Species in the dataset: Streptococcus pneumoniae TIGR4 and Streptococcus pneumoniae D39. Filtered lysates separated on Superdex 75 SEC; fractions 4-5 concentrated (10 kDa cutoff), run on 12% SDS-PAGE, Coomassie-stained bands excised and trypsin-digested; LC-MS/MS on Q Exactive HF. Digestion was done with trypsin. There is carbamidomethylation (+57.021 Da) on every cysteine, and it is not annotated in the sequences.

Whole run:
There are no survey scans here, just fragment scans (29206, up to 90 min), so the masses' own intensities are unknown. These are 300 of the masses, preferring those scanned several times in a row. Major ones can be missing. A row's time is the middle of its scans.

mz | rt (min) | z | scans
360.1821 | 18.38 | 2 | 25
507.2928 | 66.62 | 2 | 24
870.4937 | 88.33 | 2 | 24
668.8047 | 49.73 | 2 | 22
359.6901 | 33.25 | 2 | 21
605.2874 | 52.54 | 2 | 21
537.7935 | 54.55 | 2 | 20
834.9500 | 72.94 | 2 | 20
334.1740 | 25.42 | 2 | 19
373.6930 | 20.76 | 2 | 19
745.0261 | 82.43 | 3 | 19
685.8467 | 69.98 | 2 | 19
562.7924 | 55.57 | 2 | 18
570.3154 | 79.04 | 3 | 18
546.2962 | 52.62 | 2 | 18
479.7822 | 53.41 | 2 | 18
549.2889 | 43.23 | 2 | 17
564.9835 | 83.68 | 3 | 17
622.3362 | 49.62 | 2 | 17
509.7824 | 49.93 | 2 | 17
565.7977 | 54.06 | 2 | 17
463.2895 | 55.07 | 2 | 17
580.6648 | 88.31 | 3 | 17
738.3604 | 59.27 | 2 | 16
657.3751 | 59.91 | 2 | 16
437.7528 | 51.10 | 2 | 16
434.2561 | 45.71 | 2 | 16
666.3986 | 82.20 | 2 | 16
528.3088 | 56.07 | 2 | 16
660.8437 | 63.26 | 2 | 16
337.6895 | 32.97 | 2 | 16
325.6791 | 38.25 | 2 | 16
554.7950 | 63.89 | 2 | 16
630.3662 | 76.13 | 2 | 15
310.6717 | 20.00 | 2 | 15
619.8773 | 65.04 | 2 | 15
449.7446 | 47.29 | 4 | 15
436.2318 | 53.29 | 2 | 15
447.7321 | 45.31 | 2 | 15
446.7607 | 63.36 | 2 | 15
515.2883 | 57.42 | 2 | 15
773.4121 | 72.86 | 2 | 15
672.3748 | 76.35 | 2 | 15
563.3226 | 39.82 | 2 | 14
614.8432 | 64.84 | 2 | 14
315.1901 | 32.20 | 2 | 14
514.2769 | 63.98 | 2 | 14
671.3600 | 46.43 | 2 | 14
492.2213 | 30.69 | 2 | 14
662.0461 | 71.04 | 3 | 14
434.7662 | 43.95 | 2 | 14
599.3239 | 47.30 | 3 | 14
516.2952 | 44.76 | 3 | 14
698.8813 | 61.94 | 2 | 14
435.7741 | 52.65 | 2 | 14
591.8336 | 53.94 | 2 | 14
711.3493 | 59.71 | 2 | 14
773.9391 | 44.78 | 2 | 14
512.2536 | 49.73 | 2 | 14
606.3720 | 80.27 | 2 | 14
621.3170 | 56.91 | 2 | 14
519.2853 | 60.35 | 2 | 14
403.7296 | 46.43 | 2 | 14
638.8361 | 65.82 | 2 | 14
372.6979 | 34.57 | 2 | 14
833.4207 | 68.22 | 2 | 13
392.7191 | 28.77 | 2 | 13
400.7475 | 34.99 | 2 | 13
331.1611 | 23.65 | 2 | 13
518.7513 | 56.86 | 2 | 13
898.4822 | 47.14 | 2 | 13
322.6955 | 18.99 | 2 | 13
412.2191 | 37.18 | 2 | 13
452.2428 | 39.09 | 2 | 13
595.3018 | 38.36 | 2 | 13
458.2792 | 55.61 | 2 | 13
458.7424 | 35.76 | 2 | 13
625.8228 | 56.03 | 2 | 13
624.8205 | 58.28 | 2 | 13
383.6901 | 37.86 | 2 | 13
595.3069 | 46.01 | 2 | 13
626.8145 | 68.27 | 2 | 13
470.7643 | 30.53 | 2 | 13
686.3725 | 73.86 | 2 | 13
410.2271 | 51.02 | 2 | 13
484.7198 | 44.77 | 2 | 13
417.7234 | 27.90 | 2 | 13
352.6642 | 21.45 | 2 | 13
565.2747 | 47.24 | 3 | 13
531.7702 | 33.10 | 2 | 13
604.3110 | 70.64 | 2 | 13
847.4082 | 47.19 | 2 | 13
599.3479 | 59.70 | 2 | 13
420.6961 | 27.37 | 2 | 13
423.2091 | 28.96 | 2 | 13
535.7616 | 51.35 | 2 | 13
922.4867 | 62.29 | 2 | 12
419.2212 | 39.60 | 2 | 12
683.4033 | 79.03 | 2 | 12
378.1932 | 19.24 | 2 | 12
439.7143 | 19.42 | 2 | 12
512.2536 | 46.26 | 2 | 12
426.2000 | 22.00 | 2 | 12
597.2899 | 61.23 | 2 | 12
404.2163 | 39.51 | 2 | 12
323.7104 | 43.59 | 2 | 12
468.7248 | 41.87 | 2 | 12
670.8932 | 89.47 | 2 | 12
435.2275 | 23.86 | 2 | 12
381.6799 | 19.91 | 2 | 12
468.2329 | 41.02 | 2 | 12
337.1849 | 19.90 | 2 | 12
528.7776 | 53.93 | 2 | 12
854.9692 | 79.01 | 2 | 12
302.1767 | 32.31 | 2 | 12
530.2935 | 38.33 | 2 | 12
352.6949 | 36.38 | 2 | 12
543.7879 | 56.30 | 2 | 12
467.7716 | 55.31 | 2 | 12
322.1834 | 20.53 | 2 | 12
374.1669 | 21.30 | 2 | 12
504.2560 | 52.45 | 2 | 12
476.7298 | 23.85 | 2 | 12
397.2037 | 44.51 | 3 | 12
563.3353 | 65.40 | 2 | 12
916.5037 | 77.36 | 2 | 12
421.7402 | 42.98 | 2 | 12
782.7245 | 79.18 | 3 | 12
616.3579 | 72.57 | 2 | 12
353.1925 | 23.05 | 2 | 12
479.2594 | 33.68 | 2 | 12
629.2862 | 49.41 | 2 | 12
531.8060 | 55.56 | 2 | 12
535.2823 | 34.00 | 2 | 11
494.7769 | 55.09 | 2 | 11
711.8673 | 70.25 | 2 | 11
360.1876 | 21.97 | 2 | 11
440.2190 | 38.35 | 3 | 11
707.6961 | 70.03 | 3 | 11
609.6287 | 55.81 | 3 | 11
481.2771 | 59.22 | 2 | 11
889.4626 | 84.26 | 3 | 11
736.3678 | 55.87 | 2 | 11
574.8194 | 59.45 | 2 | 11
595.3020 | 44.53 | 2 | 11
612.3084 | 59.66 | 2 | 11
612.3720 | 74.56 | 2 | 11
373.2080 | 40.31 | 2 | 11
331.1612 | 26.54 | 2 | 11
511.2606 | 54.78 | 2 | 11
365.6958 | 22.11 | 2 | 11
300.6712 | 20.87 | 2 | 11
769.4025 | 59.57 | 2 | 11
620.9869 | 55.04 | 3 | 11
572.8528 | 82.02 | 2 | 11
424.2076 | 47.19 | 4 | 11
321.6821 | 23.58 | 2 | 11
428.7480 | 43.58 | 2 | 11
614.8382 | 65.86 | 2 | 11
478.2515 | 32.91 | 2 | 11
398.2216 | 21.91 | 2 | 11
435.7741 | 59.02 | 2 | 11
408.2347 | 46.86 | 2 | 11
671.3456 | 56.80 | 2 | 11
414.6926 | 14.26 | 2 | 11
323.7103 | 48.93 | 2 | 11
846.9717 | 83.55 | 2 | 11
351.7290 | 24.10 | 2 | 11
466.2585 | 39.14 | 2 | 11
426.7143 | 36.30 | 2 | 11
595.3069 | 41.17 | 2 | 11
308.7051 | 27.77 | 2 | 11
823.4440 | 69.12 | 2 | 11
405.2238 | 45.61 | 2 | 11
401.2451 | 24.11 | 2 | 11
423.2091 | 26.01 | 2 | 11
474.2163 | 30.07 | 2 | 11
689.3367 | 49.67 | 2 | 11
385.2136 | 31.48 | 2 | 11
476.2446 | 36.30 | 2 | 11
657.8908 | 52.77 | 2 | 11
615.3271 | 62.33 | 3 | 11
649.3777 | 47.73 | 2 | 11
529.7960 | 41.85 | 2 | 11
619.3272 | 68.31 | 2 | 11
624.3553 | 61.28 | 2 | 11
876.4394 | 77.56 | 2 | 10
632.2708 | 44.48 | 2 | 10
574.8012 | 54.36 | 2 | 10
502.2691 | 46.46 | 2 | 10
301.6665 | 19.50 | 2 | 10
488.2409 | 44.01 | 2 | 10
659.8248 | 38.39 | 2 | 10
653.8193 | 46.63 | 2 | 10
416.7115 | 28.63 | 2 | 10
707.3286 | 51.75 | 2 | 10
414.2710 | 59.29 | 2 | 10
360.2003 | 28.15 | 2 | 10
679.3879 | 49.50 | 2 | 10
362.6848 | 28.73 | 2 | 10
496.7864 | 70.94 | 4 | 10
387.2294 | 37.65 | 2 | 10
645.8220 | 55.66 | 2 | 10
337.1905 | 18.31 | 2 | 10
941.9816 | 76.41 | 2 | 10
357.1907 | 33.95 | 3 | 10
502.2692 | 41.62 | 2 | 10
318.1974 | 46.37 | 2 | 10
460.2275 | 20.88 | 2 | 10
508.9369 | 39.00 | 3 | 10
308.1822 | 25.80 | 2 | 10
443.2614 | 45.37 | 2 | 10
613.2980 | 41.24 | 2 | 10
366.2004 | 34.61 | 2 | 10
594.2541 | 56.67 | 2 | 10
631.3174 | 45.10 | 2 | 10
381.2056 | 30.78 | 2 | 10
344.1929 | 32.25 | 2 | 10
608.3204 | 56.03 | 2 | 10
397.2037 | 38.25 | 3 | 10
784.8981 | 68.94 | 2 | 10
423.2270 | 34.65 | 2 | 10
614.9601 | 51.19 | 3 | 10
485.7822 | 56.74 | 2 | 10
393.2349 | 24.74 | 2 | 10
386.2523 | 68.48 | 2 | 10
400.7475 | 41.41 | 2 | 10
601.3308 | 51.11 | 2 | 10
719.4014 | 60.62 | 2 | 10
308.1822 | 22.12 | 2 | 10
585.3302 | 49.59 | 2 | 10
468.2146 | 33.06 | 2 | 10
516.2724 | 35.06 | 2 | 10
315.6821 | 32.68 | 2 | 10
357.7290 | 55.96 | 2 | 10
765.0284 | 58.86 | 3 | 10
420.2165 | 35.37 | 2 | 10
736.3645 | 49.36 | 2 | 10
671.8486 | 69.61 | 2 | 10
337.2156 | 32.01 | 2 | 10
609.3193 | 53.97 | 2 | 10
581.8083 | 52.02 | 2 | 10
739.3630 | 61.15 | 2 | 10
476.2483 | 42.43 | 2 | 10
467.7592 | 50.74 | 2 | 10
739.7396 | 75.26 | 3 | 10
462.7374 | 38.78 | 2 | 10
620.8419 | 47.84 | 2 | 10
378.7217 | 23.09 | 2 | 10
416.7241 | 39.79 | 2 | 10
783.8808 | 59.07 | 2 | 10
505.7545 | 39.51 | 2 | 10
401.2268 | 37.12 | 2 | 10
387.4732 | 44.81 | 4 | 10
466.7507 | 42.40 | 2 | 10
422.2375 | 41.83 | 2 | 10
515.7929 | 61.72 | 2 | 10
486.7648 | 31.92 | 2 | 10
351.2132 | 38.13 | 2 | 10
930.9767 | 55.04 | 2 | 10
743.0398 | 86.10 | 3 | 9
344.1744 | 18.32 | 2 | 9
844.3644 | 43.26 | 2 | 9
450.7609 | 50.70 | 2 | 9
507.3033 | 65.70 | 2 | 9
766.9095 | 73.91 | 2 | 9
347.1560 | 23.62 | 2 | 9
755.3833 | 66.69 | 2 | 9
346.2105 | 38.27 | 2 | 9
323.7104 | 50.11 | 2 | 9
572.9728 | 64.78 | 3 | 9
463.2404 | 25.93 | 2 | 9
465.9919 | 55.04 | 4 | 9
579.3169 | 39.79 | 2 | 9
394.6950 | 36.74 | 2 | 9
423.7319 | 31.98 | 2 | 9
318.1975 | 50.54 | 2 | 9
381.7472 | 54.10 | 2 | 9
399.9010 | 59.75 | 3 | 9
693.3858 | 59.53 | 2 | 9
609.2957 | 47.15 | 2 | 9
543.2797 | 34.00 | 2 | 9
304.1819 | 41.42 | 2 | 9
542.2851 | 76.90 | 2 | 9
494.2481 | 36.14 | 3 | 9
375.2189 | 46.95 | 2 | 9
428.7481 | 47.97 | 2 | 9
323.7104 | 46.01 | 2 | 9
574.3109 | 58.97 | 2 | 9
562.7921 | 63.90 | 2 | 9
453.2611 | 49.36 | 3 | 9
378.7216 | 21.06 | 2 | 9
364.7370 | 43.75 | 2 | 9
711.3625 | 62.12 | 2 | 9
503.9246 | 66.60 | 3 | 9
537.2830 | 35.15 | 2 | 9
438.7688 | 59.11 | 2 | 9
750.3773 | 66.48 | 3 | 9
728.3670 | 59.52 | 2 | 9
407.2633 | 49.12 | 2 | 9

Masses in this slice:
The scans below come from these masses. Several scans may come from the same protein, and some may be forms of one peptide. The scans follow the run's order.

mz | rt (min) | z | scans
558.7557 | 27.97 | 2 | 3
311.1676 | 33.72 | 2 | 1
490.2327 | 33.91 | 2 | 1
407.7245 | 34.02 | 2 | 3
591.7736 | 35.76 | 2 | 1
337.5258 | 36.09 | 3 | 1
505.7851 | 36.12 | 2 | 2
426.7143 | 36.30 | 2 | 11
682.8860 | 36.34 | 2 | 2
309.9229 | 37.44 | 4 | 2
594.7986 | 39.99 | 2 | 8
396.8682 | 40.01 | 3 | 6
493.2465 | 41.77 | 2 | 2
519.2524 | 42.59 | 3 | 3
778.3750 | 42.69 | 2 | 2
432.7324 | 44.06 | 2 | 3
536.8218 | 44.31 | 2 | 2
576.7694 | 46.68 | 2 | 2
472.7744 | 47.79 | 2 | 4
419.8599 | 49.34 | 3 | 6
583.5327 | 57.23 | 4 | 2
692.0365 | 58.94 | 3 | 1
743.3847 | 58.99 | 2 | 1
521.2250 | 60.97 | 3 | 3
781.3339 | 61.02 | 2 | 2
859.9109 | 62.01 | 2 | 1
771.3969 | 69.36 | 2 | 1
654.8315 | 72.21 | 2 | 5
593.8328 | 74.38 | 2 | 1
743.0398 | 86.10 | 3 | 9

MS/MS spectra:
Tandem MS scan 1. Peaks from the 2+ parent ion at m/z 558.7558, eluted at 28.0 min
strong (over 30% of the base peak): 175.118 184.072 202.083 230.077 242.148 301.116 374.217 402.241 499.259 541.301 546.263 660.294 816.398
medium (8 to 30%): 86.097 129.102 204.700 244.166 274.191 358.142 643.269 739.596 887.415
Annotation: 175.118 y1, 202.083 a2, 230.077 b2, 301.116 b3, 358.142 b4, 374.217 y3, 546.263 y5, 643.269 y6-NH3, 660.294 y6, 816.398 y8
ID: NDAGVNGDAQR
Match confidence: 99%
Protein: site-specific DNA-methyltransferase (adenine-specific) (hsdM, A0A0H2ZNQ8)

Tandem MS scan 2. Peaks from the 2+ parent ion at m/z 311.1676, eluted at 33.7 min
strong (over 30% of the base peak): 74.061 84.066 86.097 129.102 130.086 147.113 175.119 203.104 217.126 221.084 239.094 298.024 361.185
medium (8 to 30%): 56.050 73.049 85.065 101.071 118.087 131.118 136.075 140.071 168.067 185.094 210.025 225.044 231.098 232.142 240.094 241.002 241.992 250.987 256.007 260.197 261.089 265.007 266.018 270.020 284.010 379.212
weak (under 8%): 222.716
Annotation: -
ID: no peptide assigned

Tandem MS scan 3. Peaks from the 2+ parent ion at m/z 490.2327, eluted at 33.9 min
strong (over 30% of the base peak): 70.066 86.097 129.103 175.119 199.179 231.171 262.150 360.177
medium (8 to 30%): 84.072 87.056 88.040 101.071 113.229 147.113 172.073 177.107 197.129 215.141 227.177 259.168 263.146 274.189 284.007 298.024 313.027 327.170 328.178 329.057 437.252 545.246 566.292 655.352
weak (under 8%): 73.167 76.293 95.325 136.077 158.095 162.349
Annotation: 87.056 a1, 101.071 immonium Q, 136.077 immonium Y, 158.095 y1-NH3, 172.073 b2, 175.119 y1, 274.189 y2, 437.252 y3, 566.292 y4
ID: NGNQEYVR
Match confidence: 85%
Protein: Oxidoreductase (SP_1472, A0A0H2UQN8)

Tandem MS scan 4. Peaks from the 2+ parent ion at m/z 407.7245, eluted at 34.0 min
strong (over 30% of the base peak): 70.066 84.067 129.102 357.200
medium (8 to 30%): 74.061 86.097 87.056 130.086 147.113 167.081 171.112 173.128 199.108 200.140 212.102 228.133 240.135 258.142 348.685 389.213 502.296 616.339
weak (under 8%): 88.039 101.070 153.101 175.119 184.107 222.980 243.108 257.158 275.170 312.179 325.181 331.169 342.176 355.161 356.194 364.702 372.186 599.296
Annotation: 70.066 immonium P, 74.061 a1, 86.097 immonium L/I, 87.056 immonium N, 101.070 immonium Q, 129.102 y1-H2O, 130.086 y1-NH3, 147.113 y1, 171.112 a2, 184.107 internal PN-CO, 199.108 b2, 200.140 internal NL-CO, 212.102 internal PN, 228.133 internal NL, 243.108 internal NQ, 258.142 y2-NH3, 275.170 y2, 342.176 internal NLN, 348.685 y6-NH3^2, 356.194 internal LNQ, 357.200 y6^2, 372.186 y3-NH3, 389.213 y3, 502.296 y4, 616.339 y5
ID: TPNLNQK
Match confidence: 99%
Protein: Type I restriction-modification system, S subunit (SP_0887, A0A0H2UPP5)

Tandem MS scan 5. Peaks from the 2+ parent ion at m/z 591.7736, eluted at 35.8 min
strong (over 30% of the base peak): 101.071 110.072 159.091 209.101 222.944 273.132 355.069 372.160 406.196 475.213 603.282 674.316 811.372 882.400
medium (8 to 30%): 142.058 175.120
Annotation: 101.071 immonium Q, 110.072 immonium H, 159.091 immonium W, 175.120 y1, 209.101 internal AH, 273.132 a2, 372.160 b3, 406.196 y7^2, 603.282 y5, 674.316 y6, 811.372 y7, 882.400 y8
ID: NWAHAQNGER
Match confidence: 90%
Protein: site-specific DNA-methyltransferase (adenine-specific) (hsdM, A0A0H2ZNQ8)

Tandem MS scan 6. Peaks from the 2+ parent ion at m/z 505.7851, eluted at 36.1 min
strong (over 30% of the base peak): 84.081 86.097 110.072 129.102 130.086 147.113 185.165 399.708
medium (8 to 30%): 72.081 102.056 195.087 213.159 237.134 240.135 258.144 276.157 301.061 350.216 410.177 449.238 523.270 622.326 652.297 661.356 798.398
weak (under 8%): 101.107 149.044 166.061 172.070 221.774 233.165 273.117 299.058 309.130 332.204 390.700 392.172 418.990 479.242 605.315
Annotation: 72.081 immonium V, 84.081 immonium K-NH3, 86.097 immonium L/I, 101.107 immonium K, 102.056 immonium E, 110.072 immonium H, 129.102 y1-H2O, 130.086 y1-NH3, 147.113 y1, 172.070 internal GN, 185.165 a2, 195.087 internal HG, 213.159 b2, 237.134 y4-NH3^2, 258.144 y2-H2O, 273.117 internal GNT, 276.157 y2, 309.130 internal HGN, 332.204 b3-H2O, 350.216 b3, 390.700 y7-H2O^2, 399.708 y7^2, 410.177 internal HGNT, 449.238 y8^2, 605.315 b6-NH3, 622.326 b6, 661.356 y6, 798.398 y7
ID: IVHGNTLEK
Match confidence: 99%
Protein: site-specific DNA-methyltransferase (adenine-specific) (hsdM, A0A0H2ZNQ8)

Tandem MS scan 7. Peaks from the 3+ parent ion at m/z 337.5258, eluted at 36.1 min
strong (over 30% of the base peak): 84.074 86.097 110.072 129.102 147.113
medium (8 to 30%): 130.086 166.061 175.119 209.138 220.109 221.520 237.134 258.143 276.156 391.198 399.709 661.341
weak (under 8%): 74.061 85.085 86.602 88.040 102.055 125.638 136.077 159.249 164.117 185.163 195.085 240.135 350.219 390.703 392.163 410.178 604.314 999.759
The same neutral mass as scan 6, at another charge and at about the same time. Recurring here: scan 6's b3, y1, y2 and y7^2.
Annotation: 74.061 y1^2, 86.097 immonium L/I, 102.055 immonium E, 110.072 immonium H, 129.102 y1-H2O, 130.086 y1-NH3, 147.113 y1, 185.163 a2, 237.134 y4-NH3^2, 258.143 y2-H2O, 276.156 y2, 350.219 b3, 390.703 y7-H2O^2, 391.198 y7-NH3^2, 399.709 y7^2, 410.178 internal HGNT, 604.314 b6-H2O
ID: IVHGNTLEK
Match confidence: 98%
Protein: site-specific DNA-methyltransferase (adenine-specific) (hsdM, A0A0H2ZNQ8)

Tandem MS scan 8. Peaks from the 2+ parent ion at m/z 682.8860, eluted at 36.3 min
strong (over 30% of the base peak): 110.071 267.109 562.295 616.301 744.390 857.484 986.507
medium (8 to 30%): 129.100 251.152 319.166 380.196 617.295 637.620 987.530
Annotation: 110.071 immonium H, 319.166 y3, 562.295 y10^2, 616.301 y6, 744.390 y7, 857.484 y8, 986.507 y9
ID: KLHELKPAEGSR
Match confidence: 99%
Protein: Large ribosomal subunit protein uL15 (rplO, Q04ML7)

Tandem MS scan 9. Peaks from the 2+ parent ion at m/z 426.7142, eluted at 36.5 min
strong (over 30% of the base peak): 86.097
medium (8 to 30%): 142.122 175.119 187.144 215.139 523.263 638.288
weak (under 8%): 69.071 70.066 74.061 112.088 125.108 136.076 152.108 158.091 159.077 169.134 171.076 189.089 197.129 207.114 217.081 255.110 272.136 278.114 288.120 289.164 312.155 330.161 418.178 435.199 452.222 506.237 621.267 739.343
Annotation: 74.061 immonium T, 86.097 immonium L/I, 112.088 immonium R-NH3, 136.076 immonium Y, 158.091 y1-NH3, 175.119 y1, 187.144 a2, 189.089 internal TD-CO, 197.129 b2-H2O, 215.139 b2, 217.081 internal TD, 272.136 y2-NH3, 278.114 internal YN, 288.120 internal TDA, 289.164 y2, 312.155 b3-H2O, 330.161 b3, 435.199 y3-NH3, 452.222 y3, 506.237 y4-NH3, 523.263 y4, 621.267 y5-NH3, 638.288 y5, 739.343 y6
ID: ITDAYNR
Match confidence: 99%
Protein: 6-phosphogluconate dehydrogenase, decarboxylating (gnd, A0A0H2ZLA5)

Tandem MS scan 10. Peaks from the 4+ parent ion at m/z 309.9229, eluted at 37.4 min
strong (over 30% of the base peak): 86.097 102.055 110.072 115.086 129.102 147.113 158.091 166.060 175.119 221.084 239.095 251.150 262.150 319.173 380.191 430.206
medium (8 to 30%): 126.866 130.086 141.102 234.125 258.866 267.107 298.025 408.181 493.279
Annotation: 86.097 immonium L/I, 102.055 immonium E, 110.072 immonium H, 158.091 y1-NH3, 175.119 y1, 251.150 b2, 262.150 y2, 267.107 internal HE, 319.173 y3, 380.191 b3, 430.206 y4-H2O, 493.279 b4
ID: LHELKPAEGSR
Match confidence: 99%
Protein: Large ribosomal subunit protein uL15 (rplO, Q04ML7)

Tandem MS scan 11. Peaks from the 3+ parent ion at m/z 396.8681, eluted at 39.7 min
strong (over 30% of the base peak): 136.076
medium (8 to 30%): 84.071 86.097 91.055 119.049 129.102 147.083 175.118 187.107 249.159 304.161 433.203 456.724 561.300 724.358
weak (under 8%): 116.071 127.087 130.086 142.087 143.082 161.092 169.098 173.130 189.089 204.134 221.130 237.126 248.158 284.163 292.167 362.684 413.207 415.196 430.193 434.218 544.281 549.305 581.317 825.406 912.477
Annotation: 86.097 immonium L/I, 136.076 immonium Y, 175.118 y1, 249.159 a2, 292.167 internal YK, 304.161 y2, 362.684 y5^2, 413.207 y6^2, 415.196 y3-H2O, 433.203 y3, 434.218 b7-H2O^2, 456.724 y7^2, 561.300 y4, 724.358 y5, 825.406 y6
ID: YISTYKEER
Match confidence: 99%
Protein: 6-phosphogluconate dehydrogenase, decarboxylating (gnd, A0A0H2ZLA5)

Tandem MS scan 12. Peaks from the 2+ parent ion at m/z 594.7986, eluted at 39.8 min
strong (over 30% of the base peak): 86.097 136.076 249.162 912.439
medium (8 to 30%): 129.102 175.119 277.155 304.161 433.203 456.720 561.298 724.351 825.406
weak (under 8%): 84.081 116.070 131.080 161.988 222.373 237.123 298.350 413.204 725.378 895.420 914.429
The same neutral mass as scan 11, at another charge and at about the same time. Shared peaks include scan 11's y1, y2, y3, y4, y5, y6, y6^2 and y7^2.
Annotation: 84.081 immonium K-NH3, 86.097 immonium L/I, 136.076 immonium Y, 175.119 y1, 249.162 a2, 277.155 b2, 304.161 y2, 413.204 y6^2, 433.203 y3, 456.720 y7^2, 561.298 y4, 724.351 y5, 825.406 y6, 895.420 y7-NH3, 912.439 y7
ID: YISTYKEER
Match confidence: 99%
Protein: 6-phosphogluconate dehydrogenase, decarboxylating (gnd, A0A0H2ZLA5)

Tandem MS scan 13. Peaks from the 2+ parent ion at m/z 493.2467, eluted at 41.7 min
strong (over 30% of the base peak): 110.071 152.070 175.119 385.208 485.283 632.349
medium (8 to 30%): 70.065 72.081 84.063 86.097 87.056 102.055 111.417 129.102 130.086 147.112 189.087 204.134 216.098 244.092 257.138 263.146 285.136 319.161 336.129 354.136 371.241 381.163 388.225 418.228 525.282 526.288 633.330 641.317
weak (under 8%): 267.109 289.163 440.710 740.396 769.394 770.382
Annotation: 70.065 immonium P, 72.081 immonium V, 87.056 immonium N, 102.055 immonium E, 110.071 immonium H, 175.119 y1, 189.087 a2, 257.138 internal HF-CO, 267.109 internal EH, 285.136 internal HF, 336.129 b3-H2O, 354.136 b3, 371.241 y3, 385.208 y6^2, 485.283 y4, 632.349 y5
ID: SEHFNPVR
Match confidence: 99%
Protein: site-specific DNA-methyltransferase (adenine-specific) (hsdM, A0A0H2ZNQ8)

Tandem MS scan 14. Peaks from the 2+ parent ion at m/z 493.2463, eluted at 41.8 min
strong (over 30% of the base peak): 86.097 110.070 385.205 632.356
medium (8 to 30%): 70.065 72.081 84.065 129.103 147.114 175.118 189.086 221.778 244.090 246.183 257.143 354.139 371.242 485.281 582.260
The same precursor as scan 13 and at about the same time. The peaks in common include that scan's b3, y1, y3, y4, y5 and y6^2.
Annotation: 70.065 immonium P, 72.081 immonium V, 110.070 immonium H, 175.118 y1, 189.086 a2, 354.139 b3, 371.242 y3, 385.205 y6^2, 485.281 y4, 632.356 y5
ID: SEHFNPVR
Match confidence: 99%
Protein: site-specific DNA-methyltransferase (adenine-specific) (hsdM, A0A0H2ZNQ8)

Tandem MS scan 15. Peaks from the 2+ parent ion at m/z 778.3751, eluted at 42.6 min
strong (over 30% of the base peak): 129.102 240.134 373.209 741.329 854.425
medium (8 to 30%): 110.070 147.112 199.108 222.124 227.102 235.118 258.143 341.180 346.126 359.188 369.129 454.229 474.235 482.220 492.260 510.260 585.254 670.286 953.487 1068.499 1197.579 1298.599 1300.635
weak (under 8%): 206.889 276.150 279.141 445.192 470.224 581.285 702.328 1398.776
Annotation: 110.070 immonium H, 129.102 y1-H2O, 147.112 y1, 199.108 internal PE-CO, 227.102 internal PE, 235.118 internal HP, 240.134 b2-H2O, 258.143 b2, 276.150 y2, 341.180 b3-H2O, 359.188 b3, 369.129 internal ACH, 373.209 y3, 445.192 internal TEDV, 470.224 b4-H2O, 492.260 y4-H2O, 510.260 y4, 585.254 b5-H2O, 670.286 y5, 702.328 b6, 741.329 y6, 854.425 y7, 953.487 y8, 1068.499 y9, 1197.579 y10, 1298.599 y11
ID: EKTEDVIACHPEK
Match confidence: 99%
Protein: 6-phosphogluconate dehydrogenase, decarboxylating (gnd, A0A0H2ZLA5)

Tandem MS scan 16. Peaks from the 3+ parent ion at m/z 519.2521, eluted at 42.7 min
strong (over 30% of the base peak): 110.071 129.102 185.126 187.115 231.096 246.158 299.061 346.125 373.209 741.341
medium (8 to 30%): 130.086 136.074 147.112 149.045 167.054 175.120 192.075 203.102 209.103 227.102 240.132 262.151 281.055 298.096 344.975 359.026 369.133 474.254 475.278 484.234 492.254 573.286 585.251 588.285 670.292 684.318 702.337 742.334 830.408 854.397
Same neutral mass as scan 15, at another charge and at about the same time. Shared peaks include scan 15's b6, y1, y3, y5 and y6.
Annotation: 110.071 immonium H, 129.102 y1-H2O, 130.086 y1-NH3, 147.112 y1, 240.132 b2-H2O, 346.125 internal TED, 369.133 internal ACH, 373.209 y3, 492.254 y4-H2O, 585.251 b5-H2O, 670.292 y5, 684.318 b6-H2O, 702.337 b6, 741.341 y6
ID: EKTEDVIACHPEK
Match confidence: 90%
Protein: 6-phosphogluconate dehydrogenase, decarboxylating (gnd, A0A0H2ZLA5)

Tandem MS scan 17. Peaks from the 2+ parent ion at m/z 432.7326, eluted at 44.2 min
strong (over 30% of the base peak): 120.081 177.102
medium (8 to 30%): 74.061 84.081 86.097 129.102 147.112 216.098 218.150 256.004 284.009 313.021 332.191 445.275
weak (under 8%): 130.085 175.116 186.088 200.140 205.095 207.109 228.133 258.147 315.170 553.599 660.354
Annotation: 74.061 immonium T, 84.081 immonium K-NH3, 86.097 immonium L/I, 120.081 immonium F, 129.102 y1-H2O, 130.085 y1-NH3, 147.112 y1, 177.102 a2, 186.088 internal NA, 200.140 y2-H2O, 205.095 b2, 216.098 internal TN, 218.150 y2, 228.133 internal NI, 332.191 y3, 445.275 y4
ID: GFTNINAK
Match confidence: 99%
Protein: Large ribosomal subunit protein uL15 (rplO, Q04ML7)

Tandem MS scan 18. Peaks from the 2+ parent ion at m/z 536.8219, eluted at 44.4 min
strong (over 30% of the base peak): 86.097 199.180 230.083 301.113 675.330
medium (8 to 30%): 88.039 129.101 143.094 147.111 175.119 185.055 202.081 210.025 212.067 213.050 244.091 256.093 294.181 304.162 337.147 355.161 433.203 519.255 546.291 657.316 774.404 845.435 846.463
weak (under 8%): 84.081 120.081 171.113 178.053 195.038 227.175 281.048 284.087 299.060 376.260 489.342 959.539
Annotation: 84.081 immonium K-NH3, 86.097 immonium L/I, 129.101 y1-H2O, 147.111 y1, 199.180 a2, 227.175 b2, 376.260 y3, 489.342 y4, 846.463 y8, 959.539 y9
ID: ILGNGELTKK
Match confidence: 99%
Protein: Large ribosomal subunit protein uL15 (rplO, Q04ML7)
Apparently also in the isolation window: DNAVELEER, charge 2, m/z 537.76; its peaks: 175.119 y1, 301.113 b3, 304.162 y2, 433.203 y3, 675.330 y5, 845.435 y7

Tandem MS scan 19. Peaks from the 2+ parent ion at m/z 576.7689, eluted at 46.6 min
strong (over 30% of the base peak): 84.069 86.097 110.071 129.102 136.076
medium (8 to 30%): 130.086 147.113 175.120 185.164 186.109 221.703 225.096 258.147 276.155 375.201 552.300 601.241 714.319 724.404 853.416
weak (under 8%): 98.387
Annotation: 86.097 immonium L/I, 110.071 immonium H, 129.102 y1-H2O, 130.086 y1-NH3, 136.076 immonium Y, 147.113 y1, 225.096 b2, 258.147 y2-H2O, 276.155 y2, 552.300 y4, 601.241 b5, 714.319 b6
ID: HSFNDIYEK
Match confidence: 99%
Protein: site-specific DNA-methyltransferase (adenine-specific) (hsdM, A0A0H2ZNQ8)

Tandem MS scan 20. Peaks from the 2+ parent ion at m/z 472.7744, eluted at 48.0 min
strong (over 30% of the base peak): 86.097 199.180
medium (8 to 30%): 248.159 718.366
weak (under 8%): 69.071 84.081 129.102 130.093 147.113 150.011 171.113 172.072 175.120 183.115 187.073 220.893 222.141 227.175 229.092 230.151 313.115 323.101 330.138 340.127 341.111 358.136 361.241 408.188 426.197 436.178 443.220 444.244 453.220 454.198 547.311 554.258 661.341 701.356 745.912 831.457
Relative to scan 18, the neutral mass is about 128.10 Da lighter. Shared peaks include scan 18's b2 and y1. Moved by the same mass: scan 18's y3 to 248.159 (y2 here), y4 to 361.241 (y3 here), y8 to 718.366 (y7 here), y9 to 831.457 (y8 here).
Annotation: 84.081 immonium K-NH3, 86.097 immonium L/I, 129.102 y1-H2O, 147.113 y1, 171.113 internal LG, 172.072 internal GN, 199.180 a2, 227.175 b2, 229.092 internal GNG, 230.151 y2-H2O, 248.159 y2, 358.136 internal GNGE, 361.241 y3, 547.311 y5, 661.341 y6, 701.356 y7-NH3, 718.366 y7, 831.457 y8
ID: ILGNGELTK
Match confidence: 99%
Protein: Large ribosomal subunit protein uL15 (rplO, Q04ML7)

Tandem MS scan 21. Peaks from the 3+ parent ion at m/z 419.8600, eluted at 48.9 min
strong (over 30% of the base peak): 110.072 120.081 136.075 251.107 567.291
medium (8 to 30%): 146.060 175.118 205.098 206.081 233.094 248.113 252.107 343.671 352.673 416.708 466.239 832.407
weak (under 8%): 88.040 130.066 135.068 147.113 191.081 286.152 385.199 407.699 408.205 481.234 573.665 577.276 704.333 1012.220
Annotation: 88.040 a1, 110.072 immonium H, 120.081 immonium F, 136.075 immonium Y, 175.118 y1, 205.098 internal FG, 251.107 a2, 286.152 y2-NH3, 343.671 y5-H2O^2, 352.673 y5^2, 407.699 y7-H2O^2, 416.708 y7^2, 466.239 y3, 481.234 y8-H2O^2, 567.291 y4, 832.407 y7
ID: DYFGAHTYQR
Match confidence: 99%
Protein: 6-phosphogluconate dehydrogenase, decarboxylating (gnd, A0A0H2ZLA5)

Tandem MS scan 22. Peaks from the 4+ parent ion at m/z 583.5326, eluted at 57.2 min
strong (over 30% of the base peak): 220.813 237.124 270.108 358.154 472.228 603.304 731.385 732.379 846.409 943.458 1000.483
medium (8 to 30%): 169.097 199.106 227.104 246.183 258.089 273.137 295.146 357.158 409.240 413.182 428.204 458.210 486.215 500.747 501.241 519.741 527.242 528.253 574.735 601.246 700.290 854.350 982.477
Annotation: 169.097 b2, 199.106 internal PE-CO, 227.104 internal PE, 246.183 y2, 258.089 internal PC, 270.108 internal GPD, 357.158 internal PCV, 409.240 y3, 458.210 internal PCVT, 472.228 y9^2, 500.747 y10^2, 519.741 b10-NH3^2, 527.242 internal PEDGK, 528.253 b10^2, 731.385 y7, 846.409 y8, 943.458 y9, 982.477 y10-H2O, 1000.483 y10
ID: APEDGKPCVTYIGPDGAGHYVK
Match confidence: 90%
Protein: 6-phosphogluconate dehydrogenase, decarboxylating (gnd, A0A0H2ZLA5)

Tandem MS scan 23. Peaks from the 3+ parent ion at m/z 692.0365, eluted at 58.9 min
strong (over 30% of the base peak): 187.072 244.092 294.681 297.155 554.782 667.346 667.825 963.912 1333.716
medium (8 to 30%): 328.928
Annotation: 187.072 b2, 244.092 b3, 667.346 y12^2
ID: ADGVIIATPEHNHTISASLK
Match confidence: 60%
Protein: Oxidoreductase (SP_1472, A0A0H2UQN8), if the peptide is right

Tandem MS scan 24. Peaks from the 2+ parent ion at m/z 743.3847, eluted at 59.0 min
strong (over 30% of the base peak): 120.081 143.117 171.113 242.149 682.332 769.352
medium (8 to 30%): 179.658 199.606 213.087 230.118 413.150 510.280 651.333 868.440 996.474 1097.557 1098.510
Annotation: 120.081 immonium F, 143.117 a2, 171.113 b2, 242.149 b3, 682.332 y6, 868.440 y8, 1097.557 y11
ID: VAAFTGAVSGDTYVK
Match confidence: 90%
Protein: Oxidoreductase (SP_1472, A0A0H2UQN8)

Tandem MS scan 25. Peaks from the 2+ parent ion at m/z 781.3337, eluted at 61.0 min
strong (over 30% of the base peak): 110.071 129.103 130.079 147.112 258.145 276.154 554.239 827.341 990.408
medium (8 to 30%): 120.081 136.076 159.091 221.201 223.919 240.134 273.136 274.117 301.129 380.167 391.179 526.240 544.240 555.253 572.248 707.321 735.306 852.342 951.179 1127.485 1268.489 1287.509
Annotation: 110.071 immonium H, 120.081 immonium F, 129.103 y1-H2O, 136.076 immonium Y, 147.112 y1, 159.091 immonium W, 258.145 y2-H2O, 274.117 internal SW, 276.154 y2, 301.129 internal HY, 391.179 y3, 554.239 y4, 572.248 b5, 735.306 b6, 827.341 y6, 990.408 y7, 1127.485 y8, 1268.489 b10-H2O
ID: EGTFHYSWYDEK
Match confidence: 99%
Protein: 6-phosphogluconate dehydrogenase, decarboxylating (gnd, A0A0H2ZLA5)

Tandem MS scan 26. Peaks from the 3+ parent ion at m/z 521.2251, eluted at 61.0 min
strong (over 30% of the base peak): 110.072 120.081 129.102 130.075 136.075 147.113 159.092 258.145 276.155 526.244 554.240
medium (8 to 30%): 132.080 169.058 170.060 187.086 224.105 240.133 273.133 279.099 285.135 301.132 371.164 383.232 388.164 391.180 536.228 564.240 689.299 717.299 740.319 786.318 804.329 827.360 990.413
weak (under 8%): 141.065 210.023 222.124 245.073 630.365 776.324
The same neutral mass as scan 25, in a different charge state and at about the same time. Recurring here: scan 25's y1, y2, y3, y4, y6 and y7.
Annotation: 110.072 immonium H, 120.081 immonium F, 129.102 y1-H2O, 136.075 immonium Y, 147.113 y1, 159.092 immonium W, 169.058 b2-H2O, 187.086 y3-H2O^2, 245.073 internal DE, 258.145 y2-H2O, 276.155 y2, 285.135 internal FH, 391.180 y3, 536.228 y4-H2O, 554.240 y4, 564.240 y8^2, 717.299 b6-H2O, 740.319 y5, 804.329 b7-H2O, 827.360 y6, 990.413 y7
ID: EGTFHYSWYDEK
Match confidence: 99%
Protein: 6-phosphogluconate dehydrogenase, decarboxylating (gnd, A0A0H2ZLA5)

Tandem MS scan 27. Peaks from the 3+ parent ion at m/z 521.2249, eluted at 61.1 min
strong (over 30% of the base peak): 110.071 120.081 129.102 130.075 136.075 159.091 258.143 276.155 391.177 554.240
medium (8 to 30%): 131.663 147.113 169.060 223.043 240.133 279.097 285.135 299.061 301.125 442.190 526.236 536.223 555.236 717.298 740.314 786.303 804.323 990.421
The same neutral mass as scan 25, at another charge and at about the same time. Shared peaks include scan 25's y1, y2, y3, y4 and y7.
Annotation: 110.071 immonium H, 120.081 immonium F, 129.102 y1-H2O, 136.075 immonium Y, 147.113 y1, 159.091 immonium W, 169.060 b2-H2O, 258.143 y2-H2O, 276.155 y2, 279.097 internal YD, 285.135 internal FH, 301.125 internal HY, 391.177 y3, 536.223 y4-H2O, 554.240 y4, 555.236 y8-H2O^2, 717.298 b6-H2O, 740.314 y5, 804.323 b7-H2O, 990.421 y7
ID: EGTFHYSWYDEK
Match confidence: 99%
Protein: 6-phosphogluconate dehydrogenase, decarboxylating (gnd, A0A0H2ZLA5)

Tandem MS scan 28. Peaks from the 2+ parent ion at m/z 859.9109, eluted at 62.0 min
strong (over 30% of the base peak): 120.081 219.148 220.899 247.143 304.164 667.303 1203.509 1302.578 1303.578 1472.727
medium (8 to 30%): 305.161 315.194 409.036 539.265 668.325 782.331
Annotation: 120.081 immonium F, 219.148 a2, 247.143 b2, 304.164 b3, 539.265 y4, 667.303 y5, 782.331 y6, 1203.509 y10, 1302.578 y11, 1303.578 y11+i
ID: FVGLVGSNYDQSYNR
Match confidence: 99%
Protein: Oxidoreductase (SP_1472, A0A0H2UQN8)

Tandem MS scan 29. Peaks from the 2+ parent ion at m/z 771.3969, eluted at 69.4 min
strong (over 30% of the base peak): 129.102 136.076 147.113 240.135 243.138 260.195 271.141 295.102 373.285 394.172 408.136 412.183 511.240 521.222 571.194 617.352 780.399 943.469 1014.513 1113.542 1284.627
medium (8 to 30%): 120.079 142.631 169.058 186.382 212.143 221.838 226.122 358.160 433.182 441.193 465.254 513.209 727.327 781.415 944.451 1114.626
Annotation: 129.102 y1-H2O, 136.076 immonium Y, 147.113 y1, 240.135 b3-H2O, 260.195 y2, 271.141 internal VGN, 358.160 internal DEL, 373.285 y3, 408.136 internal YDE, 412.183 b5-NH3, 521.222 internal YDEL, 617.352 y5, 780.399 y6, 943.469 y7, 1014.513 y8, 1284.627 y11
ID: GTVGNVAYYDELIK
Match confidence: 99%
Protein: Type I restriction-modification system, S subunit (SP_0887, A0A0H2UPP5)

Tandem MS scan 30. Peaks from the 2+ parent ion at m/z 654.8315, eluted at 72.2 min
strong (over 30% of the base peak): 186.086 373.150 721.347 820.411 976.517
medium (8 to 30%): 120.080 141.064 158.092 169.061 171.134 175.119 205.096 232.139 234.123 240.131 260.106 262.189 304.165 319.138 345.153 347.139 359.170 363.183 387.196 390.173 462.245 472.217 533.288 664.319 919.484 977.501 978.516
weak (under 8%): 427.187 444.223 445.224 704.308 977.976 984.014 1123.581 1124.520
Annotation: 120.080 immonium F, 158.092 a2, 169.061 b2-NH3, 175.119 y1, 186.086 b2, 205.096 internal FG, 232.139 y2, 260.106 internal GMA, 304.165 internal FGV, 319.138 internal NFG, 363.183 y3, 373.150 b4-NH3, 390.173 b4, 445.224 y4-NH3, 462.245 y4, 472.217 b5-NH3, 533.288 y5, 664.319 y6, 704.308 y7-NH3, 721.347 y7, 820.411 y8, 919.484 y9, 976.517 y10, 1123.581 y11
ID: ANFGVVGMAVMGR
Match confidence: 99%
Protein: 6-phosphogluconate dehydrogenase, decarboxylating (gnd, A0A0H2ZLA5)

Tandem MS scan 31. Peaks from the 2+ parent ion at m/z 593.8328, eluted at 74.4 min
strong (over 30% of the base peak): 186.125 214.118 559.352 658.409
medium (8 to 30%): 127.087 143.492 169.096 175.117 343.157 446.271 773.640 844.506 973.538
Annotation: 175.117 y1, 186.125 a2, 214.118 b2, 343.157 b3, 446.271 y4, 559.352 y5, 658.409 y6, 844.506 y7, 973.538 y8
ID: NVEWVIGTLR
Match confidence: 99%
Protein: Oxidoreductase (SP_1472, A0A0H2UQN8)

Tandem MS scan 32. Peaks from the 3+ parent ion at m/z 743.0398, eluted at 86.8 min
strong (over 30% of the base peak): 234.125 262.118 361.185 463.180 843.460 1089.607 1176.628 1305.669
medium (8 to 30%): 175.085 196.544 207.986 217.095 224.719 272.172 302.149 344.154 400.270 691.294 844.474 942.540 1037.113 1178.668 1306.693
Annotation: 234.125 a2, 262.118 b2, 272.172 y2, 344.154 b3-NH3, 361.185 b3, 400.270 y3, 463.180 internal PSYD, 691.294 internal PSYDVE, 843.460 y7, 942.540 y8, 1089.607 y9, 1176.628 y10, 1305.669 y11
ID: NFVPSYDVESFVNSIEKPR
Match confidence: 99%
Protein: 6-phosphogluconate dehydrogenase, decarboxylating (gnd, A0A0H2ZLA5)

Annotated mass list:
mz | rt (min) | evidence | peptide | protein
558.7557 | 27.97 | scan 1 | NDAGVNGDAQR | hsdM
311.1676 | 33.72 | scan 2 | unassigned | -
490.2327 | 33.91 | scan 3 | NGNQEYVR | Oxidoreductase (A0A0H2UQN8)
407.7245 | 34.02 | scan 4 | TPNLNQK | Type I restriction-modification system, S subunit (A0A0H2UPP5)
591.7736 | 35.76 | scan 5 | NWAHAQNGER | hsdM
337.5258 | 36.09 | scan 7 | IVHGNTLEK | hsdM
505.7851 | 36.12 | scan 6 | IVHGNTLEK | hsdM
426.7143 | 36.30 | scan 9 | ITDAYNR | gnd
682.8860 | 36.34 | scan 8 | KLHELKPAEGSR | rplO
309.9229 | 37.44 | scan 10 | LHELKPAEGSR | rplO
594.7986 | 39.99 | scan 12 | YISTYKEER | gnd
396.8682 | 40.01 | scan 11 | YISTYKEER | gnd
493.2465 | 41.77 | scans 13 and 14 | SEHFNPVR | hsdM
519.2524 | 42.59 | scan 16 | EKTEDVIACHPEK | gnd
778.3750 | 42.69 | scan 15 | EKTEDVIACHPEK | gnd
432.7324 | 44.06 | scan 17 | GFTNINAK | rplO
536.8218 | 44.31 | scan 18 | ILGNGELTKK | rplO
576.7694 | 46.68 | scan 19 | HSFNDIYEK | hsdM
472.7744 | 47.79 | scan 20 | ILGNGELTK | rplO
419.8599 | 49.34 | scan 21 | DYFGAHTYQR | gnd
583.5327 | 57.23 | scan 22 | APEDGKPCVTYIGPDGAGHYVK | gnd
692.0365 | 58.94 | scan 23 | ADGVIIATPEHNHTISASLK (uncertain) | Oxidoreductase (A0A0H2UQN8), if the peptide is right
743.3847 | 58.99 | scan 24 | VAAFTGAVSGDTYVK | Oxidoreductase (A0A0H2UQN8)
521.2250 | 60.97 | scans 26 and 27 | EGTFHYSWYDEK | gnd
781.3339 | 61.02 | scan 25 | EGTFHYSWYDEK | gnd
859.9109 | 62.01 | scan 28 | FVGLVGSNYDQSYNR | Oxidoreductase (A0A0H2UQN8)
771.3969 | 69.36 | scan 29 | GTVGNVAYYDELIK | Type I restriction-modification system, S subunit (A0A0H2UPP5)
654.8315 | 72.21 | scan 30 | ANFGVVGMAVMGR | gnd
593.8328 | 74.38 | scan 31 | NVEWVIGTLR | Oxidoreductase (A0A0H2UQN8)
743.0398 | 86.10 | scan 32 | NFVPSYDVESFVNSIEKPR | gnd

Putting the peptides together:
- Scans 1, 5, 6, 7, 13, 14 and 19: 5 peptides of site-specific DNA-methyltransferase (adenine-specific) (hsdM, A0A0H2ZNQ8). These scans cover residues 16-26, 65-74, 145-153, 251-259 and 401-408 of its 487 residues.
- Scans 3, 24, 28 and 31: 4 peptides of Oxidoreductase (SP_1472, A0A0H2UQN8). These scans cover residues 3-17, 217-231 and 302-319 of its 414 residues. Scan 23 may belong here too.
- Scans 4 and 29: 2 peptides of Type I restriction-modification system, S subunit (SP_0887, A0A0H2UPP5). These scans cover residues 259-272 and 289-295 of its 373 residues.
- Scans 8, 10, 17, 18 and 20: 5 peptides of Large ribosomal subunit protein uL15 (rplO, Q04ML7). These scans cover residues 2-13, 65-72 and 111-120 of its 146 residues.
- Scans 9, 11, 12, 15, 16, 21, 22, 25, 26, 27, 30 and 32: 8 peptides of 6-phosphogluconate dehydrogenase, decarboxylating (gnd, A0A0H2ZLA5). These scans cover residues 4-16, 37-68, 163-184, 291-299, 378-384, 450-459 and 463-474 of its 474 residues.